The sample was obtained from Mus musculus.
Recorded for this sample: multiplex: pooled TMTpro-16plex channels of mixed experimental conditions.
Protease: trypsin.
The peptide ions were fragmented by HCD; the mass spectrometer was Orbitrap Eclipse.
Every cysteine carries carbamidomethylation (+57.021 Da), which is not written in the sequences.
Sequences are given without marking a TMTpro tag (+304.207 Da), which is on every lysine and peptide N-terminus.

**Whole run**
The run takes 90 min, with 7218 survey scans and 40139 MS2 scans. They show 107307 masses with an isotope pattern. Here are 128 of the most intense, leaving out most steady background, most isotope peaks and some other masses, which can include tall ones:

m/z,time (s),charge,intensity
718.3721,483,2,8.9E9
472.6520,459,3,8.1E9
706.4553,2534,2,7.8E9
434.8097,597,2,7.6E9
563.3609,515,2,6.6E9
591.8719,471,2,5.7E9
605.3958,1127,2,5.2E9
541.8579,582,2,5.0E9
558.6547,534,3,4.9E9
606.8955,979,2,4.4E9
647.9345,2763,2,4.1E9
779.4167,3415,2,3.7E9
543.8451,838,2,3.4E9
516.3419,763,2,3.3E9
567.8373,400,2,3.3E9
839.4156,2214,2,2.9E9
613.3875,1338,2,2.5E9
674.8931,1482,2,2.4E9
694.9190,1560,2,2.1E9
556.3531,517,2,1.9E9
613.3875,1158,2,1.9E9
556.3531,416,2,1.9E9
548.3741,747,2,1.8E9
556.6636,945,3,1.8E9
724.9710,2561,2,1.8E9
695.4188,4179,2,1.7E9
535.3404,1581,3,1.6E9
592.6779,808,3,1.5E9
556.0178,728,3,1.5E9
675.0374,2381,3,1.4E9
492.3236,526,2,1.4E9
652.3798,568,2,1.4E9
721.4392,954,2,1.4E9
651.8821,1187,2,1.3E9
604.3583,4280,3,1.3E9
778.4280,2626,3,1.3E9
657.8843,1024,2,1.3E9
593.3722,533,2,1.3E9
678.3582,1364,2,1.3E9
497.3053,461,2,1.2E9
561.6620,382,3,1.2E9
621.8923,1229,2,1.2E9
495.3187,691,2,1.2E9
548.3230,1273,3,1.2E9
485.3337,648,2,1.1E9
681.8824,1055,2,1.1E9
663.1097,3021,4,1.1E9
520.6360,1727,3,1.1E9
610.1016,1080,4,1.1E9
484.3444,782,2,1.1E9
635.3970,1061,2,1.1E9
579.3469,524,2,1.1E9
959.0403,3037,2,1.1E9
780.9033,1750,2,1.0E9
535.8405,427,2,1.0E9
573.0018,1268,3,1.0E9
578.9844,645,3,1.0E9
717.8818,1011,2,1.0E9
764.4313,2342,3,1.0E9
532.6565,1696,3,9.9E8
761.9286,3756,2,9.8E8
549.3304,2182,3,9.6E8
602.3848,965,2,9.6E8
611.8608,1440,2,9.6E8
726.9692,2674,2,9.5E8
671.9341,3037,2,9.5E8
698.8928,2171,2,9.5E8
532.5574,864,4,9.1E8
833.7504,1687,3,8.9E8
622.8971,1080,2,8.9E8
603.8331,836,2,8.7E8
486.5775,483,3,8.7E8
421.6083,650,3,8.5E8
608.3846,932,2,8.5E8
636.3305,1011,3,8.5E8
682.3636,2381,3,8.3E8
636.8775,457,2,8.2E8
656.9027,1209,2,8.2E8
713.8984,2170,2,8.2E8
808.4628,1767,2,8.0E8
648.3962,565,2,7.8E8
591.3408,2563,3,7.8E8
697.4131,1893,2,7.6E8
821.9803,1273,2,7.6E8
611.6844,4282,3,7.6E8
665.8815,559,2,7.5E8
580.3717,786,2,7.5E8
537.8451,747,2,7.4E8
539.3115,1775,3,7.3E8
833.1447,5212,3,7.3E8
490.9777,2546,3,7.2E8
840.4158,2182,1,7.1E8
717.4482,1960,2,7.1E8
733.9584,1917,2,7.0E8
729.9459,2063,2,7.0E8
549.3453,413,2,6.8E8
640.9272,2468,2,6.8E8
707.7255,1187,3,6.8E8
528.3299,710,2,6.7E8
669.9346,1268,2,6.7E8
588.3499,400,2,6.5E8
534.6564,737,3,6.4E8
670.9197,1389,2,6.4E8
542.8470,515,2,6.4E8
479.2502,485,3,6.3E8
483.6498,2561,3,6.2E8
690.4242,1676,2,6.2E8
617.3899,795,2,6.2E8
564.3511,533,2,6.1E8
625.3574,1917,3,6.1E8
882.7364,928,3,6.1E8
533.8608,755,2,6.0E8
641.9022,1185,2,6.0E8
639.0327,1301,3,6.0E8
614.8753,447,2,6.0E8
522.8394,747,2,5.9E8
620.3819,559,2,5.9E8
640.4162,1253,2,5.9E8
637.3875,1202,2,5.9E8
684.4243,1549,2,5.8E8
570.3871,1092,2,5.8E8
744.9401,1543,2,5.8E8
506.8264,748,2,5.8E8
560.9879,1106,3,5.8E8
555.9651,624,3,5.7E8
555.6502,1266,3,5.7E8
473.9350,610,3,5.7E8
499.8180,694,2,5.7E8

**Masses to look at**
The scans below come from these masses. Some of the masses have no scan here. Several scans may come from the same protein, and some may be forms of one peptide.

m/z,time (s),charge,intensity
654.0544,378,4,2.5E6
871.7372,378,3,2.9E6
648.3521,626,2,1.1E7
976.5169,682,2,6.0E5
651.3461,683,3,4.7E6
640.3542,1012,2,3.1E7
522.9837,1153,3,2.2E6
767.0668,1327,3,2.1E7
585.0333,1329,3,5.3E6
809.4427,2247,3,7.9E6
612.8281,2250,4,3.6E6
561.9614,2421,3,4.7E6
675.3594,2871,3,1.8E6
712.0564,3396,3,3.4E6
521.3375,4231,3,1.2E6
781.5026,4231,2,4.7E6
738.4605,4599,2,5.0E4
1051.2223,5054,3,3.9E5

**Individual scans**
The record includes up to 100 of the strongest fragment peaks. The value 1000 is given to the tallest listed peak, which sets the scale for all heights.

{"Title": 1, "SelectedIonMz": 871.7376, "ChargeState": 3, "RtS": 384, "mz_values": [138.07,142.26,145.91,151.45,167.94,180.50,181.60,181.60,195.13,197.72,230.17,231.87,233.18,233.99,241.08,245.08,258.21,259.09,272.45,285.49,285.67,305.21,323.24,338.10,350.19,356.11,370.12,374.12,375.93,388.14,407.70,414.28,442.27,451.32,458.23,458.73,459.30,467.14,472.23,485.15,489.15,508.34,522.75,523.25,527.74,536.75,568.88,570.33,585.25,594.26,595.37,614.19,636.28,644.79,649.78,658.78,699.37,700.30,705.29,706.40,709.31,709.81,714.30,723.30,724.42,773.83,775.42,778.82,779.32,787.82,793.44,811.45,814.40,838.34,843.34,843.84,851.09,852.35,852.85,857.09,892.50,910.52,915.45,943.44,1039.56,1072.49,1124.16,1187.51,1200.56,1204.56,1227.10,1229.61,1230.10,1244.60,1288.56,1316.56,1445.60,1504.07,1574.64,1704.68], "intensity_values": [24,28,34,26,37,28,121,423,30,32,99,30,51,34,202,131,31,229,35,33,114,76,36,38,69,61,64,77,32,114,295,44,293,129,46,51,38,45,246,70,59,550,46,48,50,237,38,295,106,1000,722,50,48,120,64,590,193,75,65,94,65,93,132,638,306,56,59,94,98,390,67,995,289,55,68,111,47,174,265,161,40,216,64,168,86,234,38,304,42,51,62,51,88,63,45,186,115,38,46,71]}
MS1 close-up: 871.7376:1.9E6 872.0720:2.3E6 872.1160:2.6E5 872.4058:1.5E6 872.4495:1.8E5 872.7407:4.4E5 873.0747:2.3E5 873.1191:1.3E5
Peaks accounted for: 241.08 internal EE-H2O; 245.08 internal ED; 259.09 internal EE; 285.67 b2++; 305.21 cleaved tag; 350.19 b3++; 356.11 internal EDE-H2O; 370.12 internal EEE-H2O; 374.12 internal EDE; 388.14 internal EEE; 407.70 b4++; 414.28 a1; 442.27 b1; 451.32 y1; 472.23 b5++; 489.15 internal DEED; 508.34 y2; 527.74 b6-H2O++; 536.75 b6++; 570.33 b2; 585.25 b7-H2O++; 594.26 b7++; 595.37 y3; 649.78 b8-H2O++; 658.78 b8++; 699.37 b3; 706.40 y4-H2O; 714.30 b9-H2O++; 723.30 b9++; 724.42 y4; 778.82 b10-H2O++; 779.32 b10-NH3++; 787.82 b10++; 793.44 y5-H2O; 811.45 y5; 814.40 b4; 843.34 b11-H2O++; 843.84 b11-H2O++ iso1; 852.35 b11++; 852.85 b11++ iso1; 892.50 y6-H2O; 910.52 y6; 915.45 a5; 943.44 b5; 1039.56 y7; 1072.49 b6; 1187.51 b7; 1288.56 a8; 1316.56 b8; 1445.60 b9; 1574.64 b10
Likeliest peptide: HQEDEEDEEEEVSESGK
Certainty: 0.99
From: Pre-mRNA-splicing factor ATP-dependent RNA helicase DHX16 (Dhx16, Q921Y1)

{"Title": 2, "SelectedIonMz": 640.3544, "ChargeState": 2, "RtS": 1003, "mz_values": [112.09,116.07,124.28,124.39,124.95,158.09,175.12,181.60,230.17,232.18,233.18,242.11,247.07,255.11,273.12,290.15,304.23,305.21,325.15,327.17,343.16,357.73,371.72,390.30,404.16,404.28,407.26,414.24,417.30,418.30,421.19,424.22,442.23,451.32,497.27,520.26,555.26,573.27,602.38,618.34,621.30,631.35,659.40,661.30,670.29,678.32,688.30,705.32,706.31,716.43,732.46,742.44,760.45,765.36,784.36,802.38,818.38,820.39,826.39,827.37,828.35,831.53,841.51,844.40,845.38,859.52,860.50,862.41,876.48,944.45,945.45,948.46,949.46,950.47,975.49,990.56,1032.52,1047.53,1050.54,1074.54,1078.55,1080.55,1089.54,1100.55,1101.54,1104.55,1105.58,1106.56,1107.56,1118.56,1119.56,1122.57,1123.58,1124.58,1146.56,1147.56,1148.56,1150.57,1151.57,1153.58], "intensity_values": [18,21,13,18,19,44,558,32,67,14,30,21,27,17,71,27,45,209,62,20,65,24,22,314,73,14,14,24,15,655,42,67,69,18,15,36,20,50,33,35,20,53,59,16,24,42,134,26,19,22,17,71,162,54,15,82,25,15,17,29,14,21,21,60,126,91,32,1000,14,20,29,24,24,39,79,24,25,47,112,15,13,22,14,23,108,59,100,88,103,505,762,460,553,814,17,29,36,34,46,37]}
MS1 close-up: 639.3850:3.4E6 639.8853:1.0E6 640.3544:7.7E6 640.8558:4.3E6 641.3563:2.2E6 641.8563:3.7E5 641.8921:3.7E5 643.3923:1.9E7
Peaks accounted for: 112.09 immonium R-NH3; 158.09 y1-NH3; 175.12 y1; 242.11 internal PSG; 273.12 y2-NH3; 290.15 y2; 305.21 cleaved tag; 343.16 internal PSGT; 390.30 a1; 404.16 y3-NH3; 418.30 b1; 421.19 y3; 442.23 internal PSGTV; 520.26 y4; 573.27 internal PSGTVM; 602.38 b3; 621.30 y5; 631.35 precursor-H2O++; 659.40 b4; 661.30 y6-NH3; 678.32 y6; 732.46 a5; 742.44 b5-H2O; 760.45 b5; 765.36 y7; 831.53 a6; 841.51 b6-H2O; 844.40 y8-H2O; 845.38 y8-NH3; 859.52 b6; 862.41 y8; 990.56 b7
Likeliest peptide: LPSGTVMDR
Certainty: 0.99
From: Ubiquitin conjugation factor E4 B (Ube4b, Q9ES00)

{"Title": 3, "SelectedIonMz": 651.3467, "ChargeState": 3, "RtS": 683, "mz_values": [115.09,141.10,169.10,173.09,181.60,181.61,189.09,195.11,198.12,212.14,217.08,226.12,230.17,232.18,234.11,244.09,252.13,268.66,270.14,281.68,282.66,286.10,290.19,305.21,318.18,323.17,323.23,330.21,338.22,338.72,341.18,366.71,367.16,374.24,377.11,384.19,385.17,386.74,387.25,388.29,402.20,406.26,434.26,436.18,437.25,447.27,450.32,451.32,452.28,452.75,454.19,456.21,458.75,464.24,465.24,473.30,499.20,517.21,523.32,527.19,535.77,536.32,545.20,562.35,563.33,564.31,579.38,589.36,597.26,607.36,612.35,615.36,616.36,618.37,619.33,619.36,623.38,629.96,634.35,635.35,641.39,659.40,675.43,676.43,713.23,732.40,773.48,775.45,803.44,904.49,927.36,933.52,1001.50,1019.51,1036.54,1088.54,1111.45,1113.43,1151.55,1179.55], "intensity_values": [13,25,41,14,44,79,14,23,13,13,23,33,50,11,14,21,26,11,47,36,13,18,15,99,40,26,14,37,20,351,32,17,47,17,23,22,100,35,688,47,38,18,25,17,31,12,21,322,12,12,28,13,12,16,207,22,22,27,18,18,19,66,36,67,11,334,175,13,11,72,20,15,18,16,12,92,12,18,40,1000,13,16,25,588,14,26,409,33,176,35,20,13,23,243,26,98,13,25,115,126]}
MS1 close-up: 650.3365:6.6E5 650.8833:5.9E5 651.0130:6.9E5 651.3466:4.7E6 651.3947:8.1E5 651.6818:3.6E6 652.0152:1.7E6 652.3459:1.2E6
Peaks accounted for: 141.10 internal AP-CO; 169.10 internal AP; 173.09 internal AT; 189.09 internal TD-CO; 195.11 internal PP; 198.12 internal PQ-CO; 217.08 internal TD; 226.12 internal PQ; 252.13 internal PAT-H2O; 270.14 internal PAT; 281.68 y2-NH3++; 290.19 y2++; 305.21 cleaved tag; 323.17 internal PPQ; 330.21 y3-NH3++; 338.72 y3++; 341.18 internal APAT; 377.11 internal TDC; 385.17 internal PATD; 387.25 y4++; 437.25 a1; 451.32 y1; 458.75 y5-NH3++; 465.24 b1; 536.32 a2; 545.20 internal PATDC; 562.35 y2-NH3; 564.31 b2; 579.38 y2; 607.36 a3; 635.35 b3; 659.40 y3-NH3; 676.43 y3; 732.40 b4; 773.48 y4; 775.45 a5; 803.44 b5; 904.49 b6; 933.52 y5; 1001.50 b7-H2O; 1019.51 b7; 1151.55 a8; 1179.55 b8
Likeliest peptide: CVAPATDCPPQK
Certainty: 0.99
From: Targeting protein for Xklp2 (Tpx2, A2APB8)

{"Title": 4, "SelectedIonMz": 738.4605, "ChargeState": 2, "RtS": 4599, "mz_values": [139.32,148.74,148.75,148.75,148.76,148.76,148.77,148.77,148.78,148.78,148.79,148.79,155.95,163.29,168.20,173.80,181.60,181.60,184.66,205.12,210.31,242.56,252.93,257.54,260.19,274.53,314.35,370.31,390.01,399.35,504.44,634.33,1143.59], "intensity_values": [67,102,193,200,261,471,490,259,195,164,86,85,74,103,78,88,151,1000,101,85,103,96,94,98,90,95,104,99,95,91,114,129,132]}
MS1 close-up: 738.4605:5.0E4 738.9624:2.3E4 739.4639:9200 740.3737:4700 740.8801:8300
Peaks accounted for: no assignments
Likeliest peptide: unassigned

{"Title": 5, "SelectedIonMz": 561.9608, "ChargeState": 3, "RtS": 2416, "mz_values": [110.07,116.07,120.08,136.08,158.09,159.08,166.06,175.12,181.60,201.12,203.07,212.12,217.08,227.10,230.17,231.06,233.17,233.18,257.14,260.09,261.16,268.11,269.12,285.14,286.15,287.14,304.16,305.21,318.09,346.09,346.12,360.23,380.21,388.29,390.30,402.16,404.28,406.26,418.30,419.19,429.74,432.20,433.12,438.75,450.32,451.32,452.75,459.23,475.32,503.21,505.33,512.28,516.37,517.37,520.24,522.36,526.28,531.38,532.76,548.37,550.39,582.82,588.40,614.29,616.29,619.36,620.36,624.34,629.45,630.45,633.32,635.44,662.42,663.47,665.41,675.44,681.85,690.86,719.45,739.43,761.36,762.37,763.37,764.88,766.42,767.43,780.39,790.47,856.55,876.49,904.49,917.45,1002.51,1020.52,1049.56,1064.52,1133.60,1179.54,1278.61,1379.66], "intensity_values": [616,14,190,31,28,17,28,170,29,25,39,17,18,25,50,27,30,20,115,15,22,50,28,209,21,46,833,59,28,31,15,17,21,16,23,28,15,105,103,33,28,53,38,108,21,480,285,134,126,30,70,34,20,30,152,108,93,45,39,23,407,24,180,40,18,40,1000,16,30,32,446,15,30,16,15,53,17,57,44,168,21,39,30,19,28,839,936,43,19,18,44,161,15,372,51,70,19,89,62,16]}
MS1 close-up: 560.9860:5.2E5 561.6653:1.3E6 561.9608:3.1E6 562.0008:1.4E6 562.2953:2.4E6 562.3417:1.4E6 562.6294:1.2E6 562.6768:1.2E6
Peaks accounted for: 110.07 immonium H; 120.08 immonium F; 158.09 y1-NH3; 175.12 y1; 217.08 internal TD; 233.17 internal FL-CO; 257.14 internal FH-CO; 261.16 internal FL; 285.14 internal FH; 286.15 y2-H2O; 287.14 y2-NH3; 304.16 y2; 305.21 cleaved tag; 346.12 internal TDE; 402.16 y3-NH3; 406.26 b1; 419.19 y3; 432.20 internal FHF; 452.75 b5++; 459.23 y7++; 503.21 y4-NH3; 505.33 b2; 520.24 y4; 526.28 b6++; 532.76 y8++; 582.82 b7++; 616.29 y5-NH3; 620.36 b3; 624.34 b8-H2O++; 633.32 y5; 681.85 b9-H2O++; 690.86 b9++; 739.43 a4; 762.37 y6-H2O; 763.37 y6-NH3; 767.43 b4; 780.39 y6; 876.49 a5; 904.49 b5; 917.45 y7; 1064.52 y8; 1179.54 y9; 1278.61 y10
Likeliest peptide: TVDFHFLTDER
Certainty: 0.99
From: Targeting protein for Xklp2 (Tpx2, A2APB8)

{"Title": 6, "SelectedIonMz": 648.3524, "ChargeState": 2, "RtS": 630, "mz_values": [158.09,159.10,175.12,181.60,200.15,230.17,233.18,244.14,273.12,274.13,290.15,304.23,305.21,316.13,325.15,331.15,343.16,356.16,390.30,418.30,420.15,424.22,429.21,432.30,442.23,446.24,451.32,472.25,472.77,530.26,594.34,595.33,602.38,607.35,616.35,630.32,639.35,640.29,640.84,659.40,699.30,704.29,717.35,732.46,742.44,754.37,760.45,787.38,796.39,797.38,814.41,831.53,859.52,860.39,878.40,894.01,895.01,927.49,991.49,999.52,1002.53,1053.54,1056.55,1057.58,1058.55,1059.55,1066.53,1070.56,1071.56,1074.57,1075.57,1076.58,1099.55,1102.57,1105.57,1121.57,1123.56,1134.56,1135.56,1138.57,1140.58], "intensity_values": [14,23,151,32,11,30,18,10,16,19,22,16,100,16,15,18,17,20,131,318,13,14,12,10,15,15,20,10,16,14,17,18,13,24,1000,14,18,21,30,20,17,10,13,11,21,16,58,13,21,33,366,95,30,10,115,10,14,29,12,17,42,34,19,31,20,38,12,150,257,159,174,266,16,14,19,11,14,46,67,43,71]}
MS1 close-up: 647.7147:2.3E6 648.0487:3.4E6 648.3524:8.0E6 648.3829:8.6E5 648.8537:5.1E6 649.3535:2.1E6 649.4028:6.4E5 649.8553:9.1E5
Against scan 2, this peptide measures about 16.00 Da heavier. The peaks in common include that scan's b1, b3, b4, b5, b6, y1 and y2. Shifted by that mass: that scan's y8 to 878.40.
Peaks accounted for: 158.09 y1-NH3; 175.12 y1; 273.12 y2-NH3; 290.15 y2; 305.21 cleaved tag; 343.16 internal PSGT; 390.30 a1; 418.30 b1; 420.15 y3-NH3; 442.23 internal PSGTV; 472.25 y4-CH4SO; 602.38 b3; 616.35 precursor-CH4SO++; 630.32 y6-CH4SO; 639.35 precursor-H2O++; 659.40 b4; 717.35 y7-CH4SO; 732.46 a5; 742.44 b5-H2O; 760.45 b5; 814.41 y8-CH4SO; 831.53 a6; 859.52 b6; 860.39 y8-H2O; 878.40 y8; 1057.58 b8-CH4SO; 1121.57 b8
Likeliest peptide: LPSGTVM[+15.9949]DR
Certainty: 0.99
From: Ubiquitin conjugation factor E4 B (Ube4b, Q9ES00)

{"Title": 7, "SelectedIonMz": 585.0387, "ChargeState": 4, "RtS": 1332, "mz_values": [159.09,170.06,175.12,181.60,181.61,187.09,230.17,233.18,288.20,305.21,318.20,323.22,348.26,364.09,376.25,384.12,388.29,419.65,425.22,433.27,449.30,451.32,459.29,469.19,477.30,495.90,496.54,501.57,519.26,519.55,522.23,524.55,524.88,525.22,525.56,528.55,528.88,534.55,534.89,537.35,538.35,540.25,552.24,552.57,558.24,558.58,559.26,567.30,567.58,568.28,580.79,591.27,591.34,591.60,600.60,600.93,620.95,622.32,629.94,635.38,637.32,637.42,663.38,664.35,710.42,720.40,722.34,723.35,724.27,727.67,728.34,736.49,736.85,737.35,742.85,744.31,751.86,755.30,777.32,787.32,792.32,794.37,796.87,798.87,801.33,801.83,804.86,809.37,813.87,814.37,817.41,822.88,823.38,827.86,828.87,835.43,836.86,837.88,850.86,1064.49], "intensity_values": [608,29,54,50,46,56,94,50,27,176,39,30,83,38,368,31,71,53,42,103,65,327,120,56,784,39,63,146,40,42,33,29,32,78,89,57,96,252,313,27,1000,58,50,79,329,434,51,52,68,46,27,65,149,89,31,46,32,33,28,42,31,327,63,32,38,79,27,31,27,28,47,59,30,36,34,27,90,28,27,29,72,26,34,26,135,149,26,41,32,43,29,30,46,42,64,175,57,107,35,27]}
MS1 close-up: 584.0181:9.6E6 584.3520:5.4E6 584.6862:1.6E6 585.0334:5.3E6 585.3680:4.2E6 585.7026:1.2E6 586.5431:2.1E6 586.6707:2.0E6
Peaks accounted for: no assignments
Likeliest peptide: unidentified

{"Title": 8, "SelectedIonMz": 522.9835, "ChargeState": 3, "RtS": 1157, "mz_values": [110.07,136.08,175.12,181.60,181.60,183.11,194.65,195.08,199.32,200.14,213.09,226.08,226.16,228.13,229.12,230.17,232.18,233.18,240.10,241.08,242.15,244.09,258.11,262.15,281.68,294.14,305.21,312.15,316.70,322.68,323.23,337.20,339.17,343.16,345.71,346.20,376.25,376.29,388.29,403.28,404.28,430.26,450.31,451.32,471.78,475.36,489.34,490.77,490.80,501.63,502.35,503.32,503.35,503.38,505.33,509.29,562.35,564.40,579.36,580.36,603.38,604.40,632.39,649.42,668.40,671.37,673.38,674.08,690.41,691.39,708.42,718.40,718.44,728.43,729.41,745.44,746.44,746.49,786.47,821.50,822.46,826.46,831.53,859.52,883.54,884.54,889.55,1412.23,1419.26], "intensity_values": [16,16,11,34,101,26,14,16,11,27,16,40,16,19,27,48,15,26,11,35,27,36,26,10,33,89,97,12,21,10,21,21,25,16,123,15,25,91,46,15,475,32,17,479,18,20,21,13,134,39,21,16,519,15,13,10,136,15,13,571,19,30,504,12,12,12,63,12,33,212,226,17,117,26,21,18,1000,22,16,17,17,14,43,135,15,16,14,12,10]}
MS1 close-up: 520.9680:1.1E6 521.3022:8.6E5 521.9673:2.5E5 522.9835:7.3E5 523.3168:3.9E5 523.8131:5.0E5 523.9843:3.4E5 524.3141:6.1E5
Peaks accounted for: 200.14 internal NL-CO; 226.08 internal EN-H2O; 226.16 y1++; 228.13 internal NL; 229.12 internal VE; 240.10 internal QE-H2O; 242.15 internal LQ; 244.09 internal EN; 258.11 internal QE; 281.68 y2-H2O++; 305.21 cleaved tag; 343.16 internal VEN; 345.71 y3-H2O++; 346.20 y3-NH3++; 376.29 a1; 404.28 b1; 451.32 y1; 475.36 a2; 503.35 b2; 562.35 y2-H2O; 580.36 y2; 604.40 a3; 632.39 b3; 690.41 y3-H2O; 691.39 y3-NH3; 708.42 y3; 718.44 a4; 728.43 b4-H2O; 729.41 b4-NH3; 746.44 b4; 821.50 y4; 831.53 a5; 859.52 b5
Likeliest peptide: VVENLQEK
Certainty: 0.99
From: Junctional cadherin 5-associated protein (Jcad, Q5DTX6)

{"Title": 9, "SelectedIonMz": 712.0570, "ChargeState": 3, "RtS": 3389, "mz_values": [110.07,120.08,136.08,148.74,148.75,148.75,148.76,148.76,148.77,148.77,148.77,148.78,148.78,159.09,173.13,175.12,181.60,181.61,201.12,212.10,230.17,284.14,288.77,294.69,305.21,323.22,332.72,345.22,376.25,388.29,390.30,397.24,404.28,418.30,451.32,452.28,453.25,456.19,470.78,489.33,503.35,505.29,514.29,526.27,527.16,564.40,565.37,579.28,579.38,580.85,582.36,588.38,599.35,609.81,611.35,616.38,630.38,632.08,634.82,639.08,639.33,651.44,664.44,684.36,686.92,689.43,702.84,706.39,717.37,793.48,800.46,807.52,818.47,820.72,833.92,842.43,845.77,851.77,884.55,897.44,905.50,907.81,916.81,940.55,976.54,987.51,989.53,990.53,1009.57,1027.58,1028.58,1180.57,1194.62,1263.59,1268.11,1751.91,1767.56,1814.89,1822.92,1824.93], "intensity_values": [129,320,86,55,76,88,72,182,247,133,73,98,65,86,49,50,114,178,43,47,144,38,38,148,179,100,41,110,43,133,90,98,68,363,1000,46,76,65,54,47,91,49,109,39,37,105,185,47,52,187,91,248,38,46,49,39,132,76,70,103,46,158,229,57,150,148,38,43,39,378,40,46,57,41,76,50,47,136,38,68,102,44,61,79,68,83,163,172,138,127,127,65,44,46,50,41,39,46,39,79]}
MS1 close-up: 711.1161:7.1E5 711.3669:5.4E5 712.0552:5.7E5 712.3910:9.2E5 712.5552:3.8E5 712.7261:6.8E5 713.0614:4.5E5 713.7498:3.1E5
Peaks accounted for: 110.07 immonium H; 120.08 immonium F; 294.69 y2++; 305.21 cleaved tag; 345.22 y3++; 390.30 a1; 418.30 b1; 451.32 y1; 453.25 y5++; 565.37 b2; 588.38 y2; 664.44 b3; 689.43 y3; 793.48 b4; 800.46 y4-H2O; 818.47 y4; 905.50 y5; 940.55 b5; 976.54 y6; 1009.57 b6-H2O; 1027.58 b6; 1028.58 b6 iso1; 1194.62 y8
Likeliest peptide: IFVEFSMASETHK
Certainty: 0.99
From: Poly(U)-binding-splicing factor PUF60 (Puf60, Q3UEB3)

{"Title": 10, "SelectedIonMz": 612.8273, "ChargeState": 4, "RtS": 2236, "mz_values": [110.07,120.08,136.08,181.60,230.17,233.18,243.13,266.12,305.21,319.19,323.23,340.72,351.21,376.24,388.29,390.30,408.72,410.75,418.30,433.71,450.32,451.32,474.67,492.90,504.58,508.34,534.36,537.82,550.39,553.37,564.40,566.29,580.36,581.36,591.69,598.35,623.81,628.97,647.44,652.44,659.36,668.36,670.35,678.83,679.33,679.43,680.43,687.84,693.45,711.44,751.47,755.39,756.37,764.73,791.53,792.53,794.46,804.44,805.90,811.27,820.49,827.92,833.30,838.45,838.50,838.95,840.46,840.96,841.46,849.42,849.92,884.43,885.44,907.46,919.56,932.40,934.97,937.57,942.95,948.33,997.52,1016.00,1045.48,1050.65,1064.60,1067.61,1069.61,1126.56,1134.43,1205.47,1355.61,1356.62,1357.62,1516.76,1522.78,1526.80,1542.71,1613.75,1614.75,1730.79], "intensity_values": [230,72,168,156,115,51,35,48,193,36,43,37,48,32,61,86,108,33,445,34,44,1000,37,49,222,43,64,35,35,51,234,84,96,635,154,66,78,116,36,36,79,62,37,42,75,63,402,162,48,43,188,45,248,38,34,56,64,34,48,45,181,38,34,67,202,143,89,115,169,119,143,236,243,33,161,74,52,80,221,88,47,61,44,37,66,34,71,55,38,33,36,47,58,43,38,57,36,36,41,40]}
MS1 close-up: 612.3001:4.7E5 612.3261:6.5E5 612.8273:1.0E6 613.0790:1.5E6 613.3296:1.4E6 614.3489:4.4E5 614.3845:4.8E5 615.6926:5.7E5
Peaks accounted for: 110.07 immonium H; 136.08 immonium Y; 266.12 internal HQ; 305.21 cleaved tag; 390.30 a1; 418.30 b1; 451.32 y1; 504.58 y10+++; 537.82 b7++; 553.37 a2; 564.40 y2; 566.29 y7++; 581.36 b2; 623.81 y8++; 652.44 a3; 659.36 b9++; 678.83 y9-H2O++; 679.33 y9-NH3++; 679.43 y3; 680.43 b3; 687.84 y9++; 751.47 b4; 756.37 y10++; 794.46 y4; 805.90 y11++; 820.49 b5-H2O; 827.92 b12++; 838.50 b5; 849.42 y12++; 849.92 y12++ iso1; 885.44 b13++; 919.56 b6-H2O; 937.57 b6; 942.95 b14++; 1016.00 y15++
Likeliest peptide: IYVASVHQDLSDDDIK + a sodium ion in place of a proton (+21.982 Da) (site open)
Certainty: 0.90
From: Poly(U)-binding-splicing factor PUF60 (Puf60, Q3UEB3)

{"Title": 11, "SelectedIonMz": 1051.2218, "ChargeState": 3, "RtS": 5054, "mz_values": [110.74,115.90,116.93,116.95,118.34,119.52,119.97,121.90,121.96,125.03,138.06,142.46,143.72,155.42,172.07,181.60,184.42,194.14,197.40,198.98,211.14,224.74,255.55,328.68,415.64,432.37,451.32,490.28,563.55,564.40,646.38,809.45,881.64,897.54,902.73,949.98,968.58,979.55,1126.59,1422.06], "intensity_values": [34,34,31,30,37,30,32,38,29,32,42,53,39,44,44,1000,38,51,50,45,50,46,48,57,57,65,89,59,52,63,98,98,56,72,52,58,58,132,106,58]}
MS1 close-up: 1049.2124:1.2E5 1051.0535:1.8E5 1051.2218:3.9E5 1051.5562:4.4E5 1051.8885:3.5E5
Peaks accounted for: 451.32 y1; 564.40 y2; 646.38 b4; 809.45 b5; 897.54 y5; 968.58 y6; 979.55 b7; 1126.59 b8
Likeliest peptide: GQGVYLGM[+15.9949]PGCLPAYDALAGEFIK
Certainty: 0.90
From: Endoplasmic reticulum resident protein 29 (Erp29, P57759)

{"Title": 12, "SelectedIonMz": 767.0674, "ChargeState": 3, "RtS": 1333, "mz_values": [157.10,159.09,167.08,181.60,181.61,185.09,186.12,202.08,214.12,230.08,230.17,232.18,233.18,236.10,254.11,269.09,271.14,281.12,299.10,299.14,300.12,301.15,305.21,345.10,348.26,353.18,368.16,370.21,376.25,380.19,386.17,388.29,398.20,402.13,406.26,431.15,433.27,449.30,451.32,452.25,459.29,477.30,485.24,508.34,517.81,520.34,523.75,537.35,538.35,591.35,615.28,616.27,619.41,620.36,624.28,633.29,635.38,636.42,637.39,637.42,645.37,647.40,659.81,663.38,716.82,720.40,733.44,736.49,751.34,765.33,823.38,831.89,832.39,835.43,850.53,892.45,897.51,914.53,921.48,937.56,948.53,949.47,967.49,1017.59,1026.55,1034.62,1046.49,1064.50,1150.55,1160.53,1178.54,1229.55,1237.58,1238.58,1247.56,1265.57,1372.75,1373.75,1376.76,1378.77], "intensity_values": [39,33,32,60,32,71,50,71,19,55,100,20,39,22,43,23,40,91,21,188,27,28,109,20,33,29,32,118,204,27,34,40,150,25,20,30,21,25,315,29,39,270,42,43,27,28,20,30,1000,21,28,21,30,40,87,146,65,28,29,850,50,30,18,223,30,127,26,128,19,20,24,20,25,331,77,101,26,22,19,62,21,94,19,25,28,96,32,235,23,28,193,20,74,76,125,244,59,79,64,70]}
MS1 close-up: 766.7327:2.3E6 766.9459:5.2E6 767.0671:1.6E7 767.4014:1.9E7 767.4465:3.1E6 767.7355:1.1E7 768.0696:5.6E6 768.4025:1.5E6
Peaks accounted for: 157.10 internal SP-CO; 159.09 immonium W; 167.08 internal SP-H2O; 185.09 internal SP; 186.12 internal NV-CO; 202.08 internal NS; 214.12 internal NV; 230.08 internal DN; 281.12 internal NSP-H2O; 299.14 internal NSP; 301.15 internal SNV; 305.21 cleaved tag; 345.10 internal DGGD; 348.26 a1; 376.25 b1; 386.17 internal NSPS; 398.20 internal PSNV; 449.30 a2; 451.32 y1; 459.29 b2-H2O; 477.30 b2; 517.81 y7++; 520.34 y2-H2O; 538.35 y2; 619.41 y3-H2O; 635.38 a3; 637.42 y3; 645.37 b3-H2O; 663.38 b3; 720.40 b4; 736.49 y4; 835.43 b5; 850.53 y5; 892.45 b6; 921.48 a7; 937.56 y6; 949.47 b7; 1017.59 y7-NH3; 1034.62 y7; 1046.49 b8-H2O; 1064.50 b8; 1150.55 a9; 1160.53 b9-H2O; 1178.54 b9; 1237.58 a10; 1238.58 a10 iso1; 1247.56 b10-H2O; 1265.57 b10
Likeliest peptide: ATWGDGGDNSPSNVVSK
Certainty: 0.99
From: Synaptosomal-associated protein 23 (Snap23, O09044)

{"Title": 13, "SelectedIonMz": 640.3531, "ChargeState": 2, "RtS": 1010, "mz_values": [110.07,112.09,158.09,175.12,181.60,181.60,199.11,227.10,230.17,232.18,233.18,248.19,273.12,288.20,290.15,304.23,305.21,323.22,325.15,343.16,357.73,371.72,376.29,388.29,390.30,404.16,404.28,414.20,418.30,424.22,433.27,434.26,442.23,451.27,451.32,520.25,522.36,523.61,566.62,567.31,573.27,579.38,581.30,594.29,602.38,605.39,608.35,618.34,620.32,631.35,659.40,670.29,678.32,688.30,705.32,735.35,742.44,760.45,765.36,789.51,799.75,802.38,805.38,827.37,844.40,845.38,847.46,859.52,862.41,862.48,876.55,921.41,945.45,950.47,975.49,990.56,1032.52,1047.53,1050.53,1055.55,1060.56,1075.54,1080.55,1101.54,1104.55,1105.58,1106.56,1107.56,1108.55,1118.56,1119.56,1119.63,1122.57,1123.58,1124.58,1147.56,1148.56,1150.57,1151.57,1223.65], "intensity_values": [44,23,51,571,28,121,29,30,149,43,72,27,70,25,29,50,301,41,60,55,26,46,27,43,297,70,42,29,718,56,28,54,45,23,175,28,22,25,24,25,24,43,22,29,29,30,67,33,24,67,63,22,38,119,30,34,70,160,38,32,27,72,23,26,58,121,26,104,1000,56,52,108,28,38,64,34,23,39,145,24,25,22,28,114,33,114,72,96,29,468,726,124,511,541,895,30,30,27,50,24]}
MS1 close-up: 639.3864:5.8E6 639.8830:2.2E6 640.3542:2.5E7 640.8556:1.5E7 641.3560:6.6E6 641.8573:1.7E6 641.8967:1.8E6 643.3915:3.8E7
Same precursor as scan 2 and at about the same time. Recurring here: that scan's b6, b7, y1, y2, y4, y6, y7 and y8.
Peaks accounted for: 112.09 immonium R-NH3; 158.09 y1-NH3; 175.12 y1; 273.12 y2-NH3; 290.15 y2; 305.21 cleaved tag; 343.16 internal PSGT; 390.30 a1; 404.16 y3-NH3; 418.30 b1; 442.23 internal PSGTV; 520.25 y4; 573.27 internal PSGTVM; 602.38 b3; 631.35 precursor-H2O++; 659.40 b4; 678.32 y6; 742.44 b5-H2O; 760.45 b5; 765.36 y7; 844.40 y8-H2O; 845.38 y8-NH3; 859.52 b6; 862.41 y8; 990.56 b7; 1105.58 b8
Likeliest peptide: LPSGTVMDR
Certainty: 0.99
From: Ubiquitin conjugation factor E4 B (Ube4b, Q9ES00)

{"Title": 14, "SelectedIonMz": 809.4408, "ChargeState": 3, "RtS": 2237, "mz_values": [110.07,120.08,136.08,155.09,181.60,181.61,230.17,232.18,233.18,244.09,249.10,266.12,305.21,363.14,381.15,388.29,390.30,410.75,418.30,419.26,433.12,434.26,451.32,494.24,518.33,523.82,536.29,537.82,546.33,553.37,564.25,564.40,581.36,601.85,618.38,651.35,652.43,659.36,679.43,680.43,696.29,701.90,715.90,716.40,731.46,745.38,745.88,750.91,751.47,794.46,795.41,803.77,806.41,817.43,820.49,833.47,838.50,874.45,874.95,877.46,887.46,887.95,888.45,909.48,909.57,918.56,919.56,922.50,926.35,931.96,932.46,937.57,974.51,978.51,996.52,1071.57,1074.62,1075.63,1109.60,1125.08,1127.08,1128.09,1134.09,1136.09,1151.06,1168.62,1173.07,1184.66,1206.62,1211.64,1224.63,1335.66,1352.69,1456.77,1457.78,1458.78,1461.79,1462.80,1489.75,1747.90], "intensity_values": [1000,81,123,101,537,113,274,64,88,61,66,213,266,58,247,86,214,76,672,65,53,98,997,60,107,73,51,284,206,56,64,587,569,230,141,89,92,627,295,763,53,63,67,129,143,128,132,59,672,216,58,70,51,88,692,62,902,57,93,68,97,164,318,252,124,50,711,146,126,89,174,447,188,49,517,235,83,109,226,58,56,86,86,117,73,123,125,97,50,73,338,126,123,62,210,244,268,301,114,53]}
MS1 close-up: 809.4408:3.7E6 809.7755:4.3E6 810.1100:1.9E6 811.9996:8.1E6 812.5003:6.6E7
Relative to scan 10, the neutral mass is about 21.98 Da lighter. Recurring here: that scan's b5, b6, b7++, b9++, y1, y2, y3 and y4. Shifted by that mass, divided by the ion's charge: that scan's b13++ to 874.45, b14++ to 931.96, y10++ to 745.38.
Peaks accounted for: 110.07 immonium H; 136.08 immonium Y; 244.09 internal QD; 266.12 internal HQ; 305.21 cleaved tag; 381.15 internal HQD; 390.30 a1; 418.30 b1; 433.12 internal SDDD; 451.32 y1; 494.24 internal HQDL; 537.82 b7++; 553.37 a2; 564.40 y2; 581.36 b2; 601.85 b8++; 652.43 a3; 659.36 b9++; 679.43 y3; 680.43 b3; 715.90 b10++; 745.38 y10++; 745.88 y10++ iso1; 750.91 b11-NH3++; 751.47 b4; 794.46 y4; 803.77 precursor-NH3+++; 820.49 b5-H2O; 838.50 b5; 874.45 b13++; 874.95 b13++ iso1; 909.48 y5; 909.57 a6; 919.56 b6-H2O; 931.96 b14++; 932.46 b14++ iso1; 937.57 b6; 978.51 y6-H2O; 996.52 y6; 1074.62 b7; 1075.63 b7 iso1; 1109.60 y7; 1184.66 b8-H2O; 1206.62 y8-H2O; 1224.63 y8; 1335.66 y9-NH3; 1352.69 y9; 1489.75 y10
Likeliest peptide: IYVASVHQDLSDDDIK
Certainty: 0.99
From: Poly(U)-binding-splicing factor PUF60 (Puf60, Q3UEB3)

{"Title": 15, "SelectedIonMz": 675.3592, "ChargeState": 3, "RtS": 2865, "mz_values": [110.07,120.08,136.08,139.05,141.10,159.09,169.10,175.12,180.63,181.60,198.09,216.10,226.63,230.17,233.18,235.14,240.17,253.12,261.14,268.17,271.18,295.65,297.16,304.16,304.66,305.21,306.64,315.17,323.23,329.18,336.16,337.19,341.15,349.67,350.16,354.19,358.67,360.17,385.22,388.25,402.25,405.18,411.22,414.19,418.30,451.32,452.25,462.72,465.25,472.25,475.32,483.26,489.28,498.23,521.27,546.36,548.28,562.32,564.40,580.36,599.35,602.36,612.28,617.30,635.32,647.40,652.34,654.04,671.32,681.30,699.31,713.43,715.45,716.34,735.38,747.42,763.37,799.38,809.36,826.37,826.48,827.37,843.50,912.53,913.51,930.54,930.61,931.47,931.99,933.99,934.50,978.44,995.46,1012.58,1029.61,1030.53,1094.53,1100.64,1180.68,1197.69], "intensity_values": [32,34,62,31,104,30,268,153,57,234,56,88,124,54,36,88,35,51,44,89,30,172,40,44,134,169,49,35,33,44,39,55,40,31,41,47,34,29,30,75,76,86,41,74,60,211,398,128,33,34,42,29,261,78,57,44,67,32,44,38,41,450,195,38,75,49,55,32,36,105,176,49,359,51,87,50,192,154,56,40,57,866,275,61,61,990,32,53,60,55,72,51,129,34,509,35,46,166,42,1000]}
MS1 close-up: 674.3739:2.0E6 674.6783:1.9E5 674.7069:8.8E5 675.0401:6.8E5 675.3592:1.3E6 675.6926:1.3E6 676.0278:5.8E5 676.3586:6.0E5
Peaks accounted for: 141.10 internal PA-CO; 169.10 internal PA; 175.12 y1; 198.09 internal SQ-H2O; 216.10 internal SQ; 268.17 internal PAV; 271.18 y2-NH3; 297.16 internal QPA; 305.21 cleaved tag; 315.17 internal VSQ; 329.18 internal SQL; 385.22 y3-NH3; 402.25 y3; 452.25 b1; 472.25 y4-NH3; 483.26 internal PAVSQ; 489.28 y4; 548.28 b2-CH4SO; 599.35 y11++; 602.36 y5; 612.28 b2; 635.32 b3-CH4SO; 671.32 a3; 681.30 b3-H2O; 699.31 b3; 715.45 y6; 763.37 b4-CH4SO; 799.38 a4; 809.36 b4-H2O; 826.48 y7-NH3; 827.37 b4; 843.50 y7; 912.53 y8-H2O; 913.51 y8-NH3; 930.54 y8; 931.47 b6-CH4SO; 978.44 b6-NH3; 995.46 b6; 1012.58 y9-NH3; 1029.61 y9; 1030.53 b7-CH4SO; 1094.53 b7; 1100.64 y10; 1180.68 y11-NH3; 1197.69 y11
Likeliest peptide: M[+15.9949]CSQPAVSQLLSNIR
Certainty: 0.99
From: Ubiquitin conjugation factor E4 B (Ube4b, Q9ES00)

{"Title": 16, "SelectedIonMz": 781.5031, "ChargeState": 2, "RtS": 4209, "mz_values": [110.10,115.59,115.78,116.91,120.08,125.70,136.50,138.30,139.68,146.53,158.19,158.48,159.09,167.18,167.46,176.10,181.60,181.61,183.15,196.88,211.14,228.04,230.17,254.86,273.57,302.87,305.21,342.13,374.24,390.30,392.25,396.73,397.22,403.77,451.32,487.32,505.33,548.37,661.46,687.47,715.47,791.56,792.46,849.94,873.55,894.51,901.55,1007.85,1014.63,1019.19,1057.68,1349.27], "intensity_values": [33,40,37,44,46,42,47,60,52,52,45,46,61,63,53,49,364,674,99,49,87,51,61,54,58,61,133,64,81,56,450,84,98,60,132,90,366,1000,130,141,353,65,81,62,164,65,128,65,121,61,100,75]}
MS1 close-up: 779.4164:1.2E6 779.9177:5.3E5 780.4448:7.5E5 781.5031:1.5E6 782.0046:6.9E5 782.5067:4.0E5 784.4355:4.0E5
Peaks accounted for: 159.09 immonium W; 183.15 internal LP-CO; 211.14 internal LP; 305.21 cleaved tag; 392.25 b1; 397.22 internal PLW; 451.32 y1; 487.32 b2-H2O; 505.33 b2; 548.37 y2; 661.46 y3; 687.47 a4; 715.47 b4; 873.55 a5; 901.55 b5; 1014.63 b6; 1057.68 y6
Likeliest peptide: SLPLWLPK
Certainty: 0.99
From: Ubiquitin conjugation factor E4 B (Ube4b, Q9ES00)

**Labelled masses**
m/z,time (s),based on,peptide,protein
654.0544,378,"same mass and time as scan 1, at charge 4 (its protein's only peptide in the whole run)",HQEDEEDEEEEVSESGK,Dhx16 (rests on one peptide)
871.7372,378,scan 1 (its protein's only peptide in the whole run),HQEDEEDEEEEVSESGK,Dhx16 (rests on one peptide)
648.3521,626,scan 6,LPSGTVM[+15.9949]DR,Ube4b
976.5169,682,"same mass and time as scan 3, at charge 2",CVAPATDCPPQK,Tpx2
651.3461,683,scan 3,CVAPATDCPPQK,Tpx2
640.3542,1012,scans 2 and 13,LPSGTVMDR,Ube4b
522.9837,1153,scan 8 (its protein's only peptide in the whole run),VVENLQEK,Jcad (rests on one peptide)
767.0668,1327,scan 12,ATWGDGGDNSPSNVVSK,Snap23
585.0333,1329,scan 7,unlabelled,-
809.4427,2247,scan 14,IYVASVHQDLSDDDIK,Puf60
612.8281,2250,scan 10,"IYVASVHQDLSDDDIK plus a sodium ion in place of a proton (+21.982 Da), site not determined",Puf60
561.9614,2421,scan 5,TVDFHFLTDER,Tpx2
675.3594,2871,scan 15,M[+15.9949]CSQPAVSQLLSNIR,Ube4b
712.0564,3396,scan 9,IFVEFSMASETHK,Puf60
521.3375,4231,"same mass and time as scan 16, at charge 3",SLPLWLPK,Ube4b
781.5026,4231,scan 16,SLPLWLPK,Ube4b
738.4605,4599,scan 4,unlabelled,-
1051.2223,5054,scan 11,GQGVYLGM[+15.9949]PGCLPAYDALAGEFIK,Erp29

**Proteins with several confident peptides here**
- Scans 2, 6, 13, 15 and 16: 3 peptides of Ubiquitin conjugation factor E4 B (Ube4b, Q9ES00). These scans cover residues 318-332, 439-446 and 1118-1126 of its 1173 residues.
- Scans 3 and 5: 2 peptides of Targeting protein for Xklp2 (Tpx2, A2APB8). These scans cover residues 148-159 and 259-269 of its 745 residues.
- Scans 9, 10 and 14: 2 peptides of Poly(U)-binding-splicing factor PUF60 (Puf60, Q3UEB3). These scans cover residues 233-248 and 520-532 of its 564 residues.